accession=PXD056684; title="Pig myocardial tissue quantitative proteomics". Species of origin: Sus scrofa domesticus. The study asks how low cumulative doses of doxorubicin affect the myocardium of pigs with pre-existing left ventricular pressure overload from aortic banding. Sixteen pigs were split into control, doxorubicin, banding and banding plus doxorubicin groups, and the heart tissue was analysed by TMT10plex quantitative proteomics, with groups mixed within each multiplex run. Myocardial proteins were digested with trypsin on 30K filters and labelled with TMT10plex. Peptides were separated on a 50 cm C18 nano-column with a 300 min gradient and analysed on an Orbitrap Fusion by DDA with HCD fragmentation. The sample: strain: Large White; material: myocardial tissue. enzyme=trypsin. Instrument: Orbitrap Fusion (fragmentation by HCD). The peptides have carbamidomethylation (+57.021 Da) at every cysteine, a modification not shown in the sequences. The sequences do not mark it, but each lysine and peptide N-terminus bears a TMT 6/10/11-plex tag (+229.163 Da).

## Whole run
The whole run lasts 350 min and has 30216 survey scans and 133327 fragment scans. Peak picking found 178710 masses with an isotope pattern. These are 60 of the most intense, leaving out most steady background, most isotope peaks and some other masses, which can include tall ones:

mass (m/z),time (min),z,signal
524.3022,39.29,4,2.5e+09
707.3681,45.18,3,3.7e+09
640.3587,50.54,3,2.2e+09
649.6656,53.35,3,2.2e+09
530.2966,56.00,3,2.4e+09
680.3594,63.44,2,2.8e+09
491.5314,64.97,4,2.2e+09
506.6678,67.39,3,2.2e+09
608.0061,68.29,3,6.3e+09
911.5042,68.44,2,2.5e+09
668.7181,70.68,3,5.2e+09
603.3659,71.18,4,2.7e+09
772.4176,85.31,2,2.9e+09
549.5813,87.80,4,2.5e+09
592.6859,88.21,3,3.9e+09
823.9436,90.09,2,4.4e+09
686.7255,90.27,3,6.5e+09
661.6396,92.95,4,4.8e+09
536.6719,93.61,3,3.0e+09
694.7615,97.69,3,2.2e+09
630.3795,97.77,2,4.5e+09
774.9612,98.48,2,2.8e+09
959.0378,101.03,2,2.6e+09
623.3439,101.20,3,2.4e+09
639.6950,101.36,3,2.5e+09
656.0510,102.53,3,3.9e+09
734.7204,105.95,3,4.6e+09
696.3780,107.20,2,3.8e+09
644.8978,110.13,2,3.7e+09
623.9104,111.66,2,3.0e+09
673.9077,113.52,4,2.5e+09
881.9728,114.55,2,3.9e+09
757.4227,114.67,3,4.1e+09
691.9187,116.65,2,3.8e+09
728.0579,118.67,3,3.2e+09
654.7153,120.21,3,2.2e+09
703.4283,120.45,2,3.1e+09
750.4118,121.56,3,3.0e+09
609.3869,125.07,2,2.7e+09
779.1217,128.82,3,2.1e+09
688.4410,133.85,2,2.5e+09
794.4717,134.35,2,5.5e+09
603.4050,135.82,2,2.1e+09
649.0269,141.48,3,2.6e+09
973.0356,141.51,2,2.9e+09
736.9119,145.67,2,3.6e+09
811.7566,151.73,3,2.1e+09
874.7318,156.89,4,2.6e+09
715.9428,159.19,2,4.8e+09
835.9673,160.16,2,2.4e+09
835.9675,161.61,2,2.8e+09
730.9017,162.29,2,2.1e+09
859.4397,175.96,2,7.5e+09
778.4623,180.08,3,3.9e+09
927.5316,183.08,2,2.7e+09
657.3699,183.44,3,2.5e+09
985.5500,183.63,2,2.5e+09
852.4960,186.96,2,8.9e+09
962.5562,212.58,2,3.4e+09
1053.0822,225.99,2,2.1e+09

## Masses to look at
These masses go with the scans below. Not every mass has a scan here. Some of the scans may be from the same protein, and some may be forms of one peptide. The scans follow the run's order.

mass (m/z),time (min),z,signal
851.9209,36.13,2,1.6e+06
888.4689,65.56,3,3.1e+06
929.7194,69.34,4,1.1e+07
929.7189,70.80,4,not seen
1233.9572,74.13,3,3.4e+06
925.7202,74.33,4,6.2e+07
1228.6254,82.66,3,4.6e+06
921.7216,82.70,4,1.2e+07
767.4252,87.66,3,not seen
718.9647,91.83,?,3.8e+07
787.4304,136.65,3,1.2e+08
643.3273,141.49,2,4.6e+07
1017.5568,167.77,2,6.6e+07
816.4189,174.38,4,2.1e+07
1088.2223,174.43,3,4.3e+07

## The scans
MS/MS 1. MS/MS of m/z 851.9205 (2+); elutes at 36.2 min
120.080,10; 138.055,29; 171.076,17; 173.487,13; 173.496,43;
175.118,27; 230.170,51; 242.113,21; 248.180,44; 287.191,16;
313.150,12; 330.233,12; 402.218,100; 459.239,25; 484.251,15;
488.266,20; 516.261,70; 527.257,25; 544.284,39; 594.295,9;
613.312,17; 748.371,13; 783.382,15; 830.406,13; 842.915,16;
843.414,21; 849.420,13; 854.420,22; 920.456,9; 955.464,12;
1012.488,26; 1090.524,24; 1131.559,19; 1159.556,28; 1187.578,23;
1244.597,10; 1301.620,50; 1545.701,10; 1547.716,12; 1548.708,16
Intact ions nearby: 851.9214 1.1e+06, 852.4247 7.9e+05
Fragment assignments:
120.080,F immonium
171.076,P[+15.9949]G internal
175.118,y1
230.170,whole tag
242.113,P[+15.9949]GA internal
287.191,b1
313.150,P[+15.9949]GAA internal
402.218,b2
459.239,b3
488.266,a4
516.261,b4
527.257,y6-17
544.284,y6
594.295,y13^2+
613.312,b5
748.371,y8
783.382,b7
842.915,parent-18^2+
843.414,parent-18^2+ iso1
849.420,y9
854.420,b8
920.456,y10
955.464,b9
1012.488,b10
1090.524,y12
1131.559,a11
1159.556,b11
1187.578,y13
1244.597,y14
1301.620,y15
Top candidate: GDGGPP[+15.9949]GATGFP[+15.9949]GAAGR
ID confidence: 0.75

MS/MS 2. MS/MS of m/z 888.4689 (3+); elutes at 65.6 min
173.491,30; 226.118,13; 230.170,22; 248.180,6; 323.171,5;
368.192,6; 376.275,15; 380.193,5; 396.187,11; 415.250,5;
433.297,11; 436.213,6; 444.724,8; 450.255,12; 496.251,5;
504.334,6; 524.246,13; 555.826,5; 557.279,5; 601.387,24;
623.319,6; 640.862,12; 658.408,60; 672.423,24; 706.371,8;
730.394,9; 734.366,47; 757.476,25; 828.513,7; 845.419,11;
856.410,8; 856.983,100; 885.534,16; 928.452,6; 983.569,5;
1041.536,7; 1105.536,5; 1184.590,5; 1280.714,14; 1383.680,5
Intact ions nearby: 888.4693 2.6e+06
Fragment assignments:
226.118,PQ internal
230.170,whole tag
323.171,PGPA internal
368.192,PAGAA internal
376.275,y1
380.193,PGPAG internal
396.187,P[+15.9949]GPQ internal
433.297,y2
450.255,b2
504.334,y3
524.246,P[+15.9949]GPQGA internal
555.826,y10^2+
601.387,y4
640.862,y12^2+
658.408,y5
706.371,a5
734.366,b5
757.476,y6
828.513,y7
885.534,y8
1184.590,b11
1280.714,y12
1383.680,b14
Top candidate: GYP[+15.9949]GNPGPAGAAGAP[+15.9949]GPQGAVGPAGK
ID confidence: 0.70

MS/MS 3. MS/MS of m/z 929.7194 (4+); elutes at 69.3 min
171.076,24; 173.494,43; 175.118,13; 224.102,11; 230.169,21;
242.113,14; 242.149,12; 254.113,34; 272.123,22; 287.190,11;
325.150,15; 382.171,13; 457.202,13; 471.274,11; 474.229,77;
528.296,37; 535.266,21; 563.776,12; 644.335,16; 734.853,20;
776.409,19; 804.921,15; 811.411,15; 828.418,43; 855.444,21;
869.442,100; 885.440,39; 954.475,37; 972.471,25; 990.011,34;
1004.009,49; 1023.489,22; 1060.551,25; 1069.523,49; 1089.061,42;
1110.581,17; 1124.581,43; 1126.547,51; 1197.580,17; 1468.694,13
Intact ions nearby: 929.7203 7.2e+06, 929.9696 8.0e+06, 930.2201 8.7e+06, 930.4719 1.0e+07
Fragment assignments:
171.076,GP[+15.9949] internal
175.118,y1
224.102,PSG-18 internal
230.169,whole tag
242.113,PSG internal
242.149,LGA internal
254.113,P[+15.9949]GT-18 internal
272.123,P[+15.9949]GT internal
287.190,b1
457.202,y4-17
471.274,b3
474.229,y4
528.296,b4
535.266,y11^2+
563.776,y12^2+
644.335,y6
734.853,y16^2+
776.409,b12^2+
804.921,b13^2+
811.411,b7
828.418,y8
869.442,b14^2+
885.440,y9
954.475,b16^2+
972.471,y10
1004.009,b17^2+
1023.489,b9
1060.551,b18^2+
1069.523,y11
1089.061,b19^2+
1124.581,b20^2+
1126.547,y12
1197.580,y13
1468.694,y16
Top candidate: GPSGP[+15.9949]P[+15.9949]GPDGNKGEP[+15.9949]GVLGAP[+15.9949]GTAGPSGPSGLP[+15.9949]GER
ID confidence: 0.70

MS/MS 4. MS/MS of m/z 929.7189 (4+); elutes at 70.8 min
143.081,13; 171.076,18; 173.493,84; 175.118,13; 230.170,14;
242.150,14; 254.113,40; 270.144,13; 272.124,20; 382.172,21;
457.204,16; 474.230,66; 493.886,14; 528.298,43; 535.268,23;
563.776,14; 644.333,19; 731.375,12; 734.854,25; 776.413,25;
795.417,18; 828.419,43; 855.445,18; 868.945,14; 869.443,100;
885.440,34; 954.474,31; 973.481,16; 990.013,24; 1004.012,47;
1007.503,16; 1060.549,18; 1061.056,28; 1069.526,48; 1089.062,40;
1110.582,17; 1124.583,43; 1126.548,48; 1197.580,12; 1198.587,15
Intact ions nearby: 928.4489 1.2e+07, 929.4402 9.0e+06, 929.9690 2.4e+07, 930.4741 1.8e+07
Fragment assignments:
143.081,P[+15.9949]G-28 internal
171.076,P[+15.9949]G internal
175.118,y1
230.170,whole tag
242.150,LGA internal
254.113,P[+15.9949]GT-18 internal
270.144,P[+15.9949]GV internal
272.124,P[+15.9949]GT internal
457.204,y4-17
474.230,y4
528.298,b4
535.268,y11^2+
563.776,y12^2+
644.333,y6
731.375,y7
734.854,y16^2+
776.413,b12^2+
795.417,b7
828.419,y8
869.443,b14^2+
885.440,y9
954.474,b16^2+
1004.012,b17^2+
1060.549,b18^2+
1061.056,b18^2+ iso1
1069.526,y11
1089.062,b19^2+
1124.583,b20^2+
1126.548,y12
1197.580,y13
1198.587,y13 iso1
Top candidate: GPSGPP[+15.9949]GP[+15.9949]DGNKGEP[+15.9949]GVLGAP[+15.9949]GTAGPSGPSGLP[+15.9949]GER
ID confidence: 0.70

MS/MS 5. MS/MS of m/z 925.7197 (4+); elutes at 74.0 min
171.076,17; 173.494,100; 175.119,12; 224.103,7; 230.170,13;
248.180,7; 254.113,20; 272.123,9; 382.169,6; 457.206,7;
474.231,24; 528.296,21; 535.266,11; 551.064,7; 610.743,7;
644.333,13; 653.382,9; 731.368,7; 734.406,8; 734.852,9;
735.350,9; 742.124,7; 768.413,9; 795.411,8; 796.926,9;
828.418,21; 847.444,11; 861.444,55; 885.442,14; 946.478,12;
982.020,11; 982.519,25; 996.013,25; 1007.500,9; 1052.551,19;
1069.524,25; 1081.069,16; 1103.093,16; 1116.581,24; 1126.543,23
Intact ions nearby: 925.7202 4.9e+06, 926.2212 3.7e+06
Fragment assignments:
171.076,P[+15.9949]G internal
175.119,y1
230.170,whole tag
254.113,P[+15.9949]GT-18 internal
272.123,P[+15.9949]GT internal
457.206,y4-17
474.231,y4
528.296,b4
535.266,y11^2+
644.333,y6
731.368,y7
734.852,y16^2+
735.350,y16^2+ iso1
768.413,b12^2+
795.411,b7
796.926,b13^2+
828.418,y8
861.444,b14^2+
885.442,y9
946.478,b16^2+
996.013,b17^2+
1007.500,b9
1052.551,b18^2+
1069.524,y11
1081.069,b19^2+
1116.581,b20^2+
1126.543,y12
Top candidate: GPSGPP[+15.9949]GPDGNKGEP[+15.9949]GVLGAP[+15.9949]GTAGPSGPSGLP[+15.9949]GER
ID confidence: 0.70

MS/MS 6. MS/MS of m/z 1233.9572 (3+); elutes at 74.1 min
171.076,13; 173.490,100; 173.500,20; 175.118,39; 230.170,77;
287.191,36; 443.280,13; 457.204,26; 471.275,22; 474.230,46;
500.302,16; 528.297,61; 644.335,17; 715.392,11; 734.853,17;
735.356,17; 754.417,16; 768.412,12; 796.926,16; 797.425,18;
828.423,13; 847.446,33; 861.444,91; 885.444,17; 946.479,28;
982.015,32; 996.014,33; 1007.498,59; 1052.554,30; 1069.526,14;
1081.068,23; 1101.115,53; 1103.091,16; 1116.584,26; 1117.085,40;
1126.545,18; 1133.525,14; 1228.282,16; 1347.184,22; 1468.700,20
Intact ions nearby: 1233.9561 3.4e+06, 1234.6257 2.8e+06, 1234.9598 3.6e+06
Fragment assignments:
171.076,P[+15.9949]G internal
175.118,y1
230.170,whole tag
287.191,b1
443.280,a3
457.204,y4-17
471.275,b3
474.230,y4
500.302,a4
528.297,b4
644.335,y6
734.853,y16^2+
735.356,y16^2+ iso1
768.412,b12^2+
796.926,b13^2+
797.425,b13^2+ iso1
828.423,y8
861.444,b14^2+
885.444,y9
946.479,b16^2+
996.014,b17^2+
1007.498,b9
1052.554,b18^2+
1069.526,y11
1081.068,b19^2+
1116.584,b20^2+
1117.085,b20^2+ iso1
1126.545,y12
1228.282,parent-17^3+
1347.184,y27^2+
1468.700,y16
Top candidate: GPSGPP[+15.9949]GPDGNKGEP[+15.9949]GVLGAP[+15.9949]GTAGPSGPSGLP[+15.9949]GER
ID confidence: 0.65

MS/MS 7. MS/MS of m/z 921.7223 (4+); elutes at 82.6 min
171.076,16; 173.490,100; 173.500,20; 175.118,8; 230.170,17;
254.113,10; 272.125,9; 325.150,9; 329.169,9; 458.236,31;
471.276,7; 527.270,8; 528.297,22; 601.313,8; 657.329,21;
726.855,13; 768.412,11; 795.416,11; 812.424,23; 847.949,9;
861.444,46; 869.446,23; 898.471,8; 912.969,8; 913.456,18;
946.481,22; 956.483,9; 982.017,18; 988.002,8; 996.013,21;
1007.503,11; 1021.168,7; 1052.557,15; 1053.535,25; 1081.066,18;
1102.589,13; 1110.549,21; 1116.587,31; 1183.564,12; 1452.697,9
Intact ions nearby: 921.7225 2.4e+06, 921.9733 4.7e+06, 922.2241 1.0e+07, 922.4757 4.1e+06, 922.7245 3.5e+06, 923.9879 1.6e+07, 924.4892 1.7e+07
Fragment assignments:
171.076,P[+15.9949]G internal
175.118,y1
230.170,whole tag
254.113,P[+15.9949]GT-18 internal
272.125,P[+15.9949]GT internal
325.150,GPP[+15.9949]G internal
458.236,y4
471.276,b3
527.270,y11^2+
528.297,b4
726.855,y16^2+
768.412,b12^2+
795.416,b7
812.424,y8
861.444,b14^2+
869.446,y9
946.481,b16^2+
956.483,y10
996.013,b17^2+
1007.503,b9
1052.557,b18^2+
1053.535,y11
1081.066,b19^2+
1110.549,y12
1116.587,b20^2+
1452.697,y16
Top candidate: GPSGPP[+15.9949]GPDGNKGEP[+15.9949]GVLGAP[+15.9949]GTAGPSGPSGLPGER
ID confidence: 0.70

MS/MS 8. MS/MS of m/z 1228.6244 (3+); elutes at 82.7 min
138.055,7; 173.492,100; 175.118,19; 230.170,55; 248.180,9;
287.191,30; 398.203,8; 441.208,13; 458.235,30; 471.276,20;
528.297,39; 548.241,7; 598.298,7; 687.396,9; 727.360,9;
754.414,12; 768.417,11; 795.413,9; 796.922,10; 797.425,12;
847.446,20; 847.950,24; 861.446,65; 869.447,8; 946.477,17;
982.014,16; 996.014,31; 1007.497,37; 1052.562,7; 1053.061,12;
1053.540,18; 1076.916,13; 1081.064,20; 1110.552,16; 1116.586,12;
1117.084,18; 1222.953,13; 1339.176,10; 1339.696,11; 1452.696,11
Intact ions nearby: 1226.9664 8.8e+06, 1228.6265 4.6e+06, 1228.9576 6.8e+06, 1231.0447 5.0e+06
Fragment assignments:
175.118,y1
230.170,whole tag
287.191,b1
398.203,y8-17^2+
441.208,y4-17
458.235,y4
471.276,b3
528.297,b4
768.417,b12^2+
795.413,b7
796.922,b13^2+
797.425,b13^2+ iso1
861.446,b14^2+
869.447,y9
946.477,b16^2+
996.014,b17^2+
1007.497,b9
1052.562,b18^2+
1053.061,b18^2+ iso1
1053.540,y11
1081.064,b19^2+
1110.552,y12
1116.586,b20^2+
1117.084,b20^2+ iso1
1222.953,parent-17^3+
1339.176,y27^2+
1452.696,y16
Top candidate: GPSGPP[+15.9949]GPDGNKGEP[+15.9949]GVLGAP[+15.9949]GTAGPSGPSGLPGER
ID confidence: 0.70

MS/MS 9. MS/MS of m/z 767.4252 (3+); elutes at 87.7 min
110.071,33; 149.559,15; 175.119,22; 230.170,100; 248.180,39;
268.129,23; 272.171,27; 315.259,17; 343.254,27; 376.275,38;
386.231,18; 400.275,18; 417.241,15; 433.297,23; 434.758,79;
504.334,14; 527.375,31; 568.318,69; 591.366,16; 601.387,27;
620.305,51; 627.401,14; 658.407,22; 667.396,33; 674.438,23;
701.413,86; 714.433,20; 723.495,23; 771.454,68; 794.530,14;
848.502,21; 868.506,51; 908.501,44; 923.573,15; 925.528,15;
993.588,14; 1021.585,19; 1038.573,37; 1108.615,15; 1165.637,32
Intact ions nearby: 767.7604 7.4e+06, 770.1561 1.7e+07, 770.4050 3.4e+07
Fragment assignments:
230.170,whole tag
268.129,GPP[+15.9949] internal
315.259,a1
343.254,b1
376.275,y1
386.231,y6^2+
400.275,b2
433.297,y2
434.758,y7^2+
504.334,y3
568.318,y10^2+
601.387,y4
658.407,y5
667.396,b5
771.454,y6
868.506,y7
908.501,b8
925.528,y8
993.588,a9
1021.585,b9
1038.573,y9
1108.615,b10
1165.637,b11
Top candidate: IGPP[+15.9949]GPSGISGPP[+15.9949]GPP[+15.9949]GPAGK
ID confidence: 0.70

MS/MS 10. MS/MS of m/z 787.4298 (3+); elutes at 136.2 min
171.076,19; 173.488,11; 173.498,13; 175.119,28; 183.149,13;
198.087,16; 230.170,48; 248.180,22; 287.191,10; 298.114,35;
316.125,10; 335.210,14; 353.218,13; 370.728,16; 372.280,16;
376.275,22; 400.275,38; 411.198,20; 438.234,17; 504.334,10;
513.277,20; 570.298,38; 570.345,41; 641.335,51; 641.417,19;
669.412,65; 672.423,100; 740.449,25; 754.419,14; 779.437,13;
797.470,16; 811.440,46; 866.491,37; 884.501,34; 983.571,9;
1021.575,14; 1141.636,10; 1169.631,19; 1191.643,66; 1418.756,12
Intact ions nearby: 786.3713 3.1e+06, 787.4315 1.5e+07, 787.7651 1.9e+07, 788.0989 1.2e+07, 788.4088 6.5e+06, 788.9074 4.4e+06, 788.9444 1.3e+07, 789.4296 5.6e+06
Fragment assignments:
171.076,P[+15.9949]G internal
175.119,y1
230.170,whole tag
287.191,b1
372.280,a2
400.275,b2
438.234,P[+15.9949]GPLG internal
513.277,y5
570.298,y6
570.345,b4
641.335,y7
641.417,a5
669.412,b5
740.449,b6
754.419,y8
797.470,b7
811.440,y9
866.491,b8-18
884.501,b8
983.571,b9
1021.575,y11
1141.636,a11
1169.631,b11
1191.643,y13
1418.756,b14-18
Top candidate: GLP[+15.9949]GVAGSVGEP[+15.9949]GPLGIAGPP[+15.9949]GAR
ID confidence: 0.70

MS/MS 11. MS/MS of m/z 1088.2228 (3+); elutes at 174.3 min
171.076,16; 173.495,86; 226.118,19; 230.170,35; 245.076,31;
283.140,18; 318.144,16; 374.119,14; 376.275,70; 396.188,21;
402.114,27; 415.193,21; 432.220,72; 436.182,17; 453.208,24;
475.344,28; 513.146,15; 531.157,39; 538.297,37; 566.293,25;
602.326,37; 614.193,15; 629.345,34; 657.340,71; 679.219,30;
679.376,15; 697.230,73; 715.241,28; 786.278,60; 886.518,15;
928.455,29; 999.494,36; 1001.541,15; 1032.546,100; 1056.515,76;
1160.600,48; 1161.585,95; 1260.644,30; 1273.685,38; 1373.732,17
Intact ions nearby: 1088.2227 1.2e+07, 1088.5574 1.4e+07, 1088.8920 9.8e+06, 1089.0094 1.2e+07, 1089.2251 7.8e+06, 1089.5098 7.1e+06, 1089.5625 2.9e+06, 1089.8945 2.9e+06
Fragment assignments:
226.118,AGP internal
230.170,whole tag
283.140,GPQ internal
318.144,P[+15.9949]GF internal
396.188,P[+15.9949]GPQ internal
415.193,y4-17
432.220,y4
453.208,P[+15.9949]GPQG internal
566.293,P[+15.9949]GPQGI internal
602.326,y6
629.345,a5
657.340,b5
928.455,b8
999.494,b9
1032.546,y10
1056.515,b10
1160.600,y12
1273.685,y13
Top candidate: GPSGEP[+15.9949]GTAGPP[+15.9949]GTP[+15.9949]GPQGILGAP[+15.9949]GFLGLP[+15.9949]GSR
ID confidence: 0.30

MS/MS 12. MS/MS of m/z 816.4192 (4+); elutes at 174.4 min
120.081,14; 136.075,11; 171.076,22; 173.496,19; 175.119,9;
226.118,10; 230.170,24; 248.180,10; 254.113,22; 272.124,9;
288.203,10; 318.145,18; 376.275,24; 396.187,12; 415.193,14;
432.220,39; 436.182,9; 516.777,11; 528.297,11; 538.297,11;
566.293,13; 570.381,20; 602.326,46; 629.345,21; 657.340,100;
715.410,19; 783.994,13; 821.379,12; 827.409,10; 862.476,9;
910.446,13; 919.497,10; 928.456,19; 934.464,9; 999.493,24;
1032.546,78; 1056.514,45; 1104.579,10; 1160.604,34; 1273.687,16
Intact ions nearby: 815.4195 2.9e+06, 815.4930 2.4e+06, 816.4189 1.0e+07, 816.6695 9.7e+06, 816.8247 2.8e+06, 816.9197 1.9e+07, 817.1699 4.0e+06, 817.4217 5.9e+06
Fragment assignments:
120.081,F immonium
171.076,P[+15.9949]G internal
175.119,y1
226.118,PQ internal
230.170,whole tag
254.113,P[+15.9949]GT-18 internal
272.124,P[+15.9949]GT internal
318.145,P[+15.9949]GF internal
396.187,P[+15.9949]GPQ internal
415.193,y4-17
432.220,y4
516.777,y10^2+
528.297,b4
566.293,P[+15.9949]GPQGI internal
602.326,y6
629.345,a5
657.340,b5
715.410,y7
827.409,b7
862.476,y8
910.446,b8-18
919.497,y9
928.456,b8
999.493,b9
1032.546,y10
1056.514,b10
1160.604,y12
1273.687,y13
Top candidate: GPSGEP[+15.9949]GTAGPP[+15.9949]GTP[+15.9949]GPQGILGAP[+15.9949]GFLGLP[+15.9949]GSR
ID confidence: 0.30

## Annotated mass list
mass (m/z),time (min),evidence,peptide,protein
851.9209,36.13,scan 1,GDGGPP[+15.9949]GATGFP[+15.9949]GAAGR (uncertain),"COL1A2, if the peptide is right"
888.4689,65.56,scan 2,GYP[+15.9949]GNPGPAGAAGAP[+15.9949]GPQGAVGPAGK (uncertain),"COL1A2, if the peptide is right"
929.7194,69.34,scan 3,GPSGP[+15.9949]P[+15.9949]GPDGNKGEP[+15.9949]GVLGAP[+15.9949]GTAGPSGPSGLP[+15.9949]GER (uncertain),"COL1A2, if the peptide is right"
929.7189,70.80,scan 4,GPSGPP[+15.9949]GP[+15.9949]DGNKGEP[+15.9949]GVLGAP[+15.9949]GTAGPSGPSGLP[+15.9949]GER (uncertain),"COL1A2, if the peptide is right"
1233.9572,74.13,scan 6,GPSGPP[+15.9949]GPDGNKGEP[+15.9949]GVLGAP[+15.9949]GTAGPSGPSGLP[+15.9949]GER (uncertain),"COL1A2, if the peptide is right"
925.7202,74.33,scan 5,GPSGPP[+15.9949]GPDGNKGEP[+15.9949]GVLGAP[+15.9949]GTAGPSGPSGLP[+15.9949]GER (uncertain),"COL1A2, if the peptide is right"
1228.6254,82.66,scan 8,GPSGPP[+15.9949]GPDGNKGEP[+15.9949]GVLGAP[+15.9949]GTAGPSGPSGLPGER (uncertain),"COL1A2, if the peptide is right"
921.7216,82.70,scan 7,GPSGPP[+15.9949]GPDGNKGEP[+15.9949]GVLGAP[+15.9949]GTAGPSGPSGLPGER (uncertain),"COL1A2, if the peptide is right"
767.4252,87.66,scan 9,IGPP[+15.9949]GPSGISGPP[+15.9949]GPP[+15.9949]GPAGK (uncertain),"COL1A2, if the peptide is right"
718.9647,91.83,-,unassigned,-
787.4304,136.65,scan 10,GLP[+15.9949]GVAGSVGEP[+15.9949]GPLGIAGPP[+15.9949]GAR (uncertain),"COL1A2, if the peptide is right"
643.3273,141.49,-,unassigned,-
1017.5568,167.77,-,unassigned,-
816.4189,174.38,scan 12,GPSGEP[+15.9949]GTAGPP[+15.9949]GTP[+15.9949]GPQGILGAP[+15.9949]GFLGLP[+15.9949]GSR (only a guess),"COL1A2, if the peptide is right"
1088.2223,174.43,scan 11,GPSGEP[+15.9949]GTAGPP[+15.9949]GTP[+15.9949]GPQGILGAP[+15.9949]GFLGLP[+15.9949]GSR (only a guess),"COL1A2, if the peptide is right"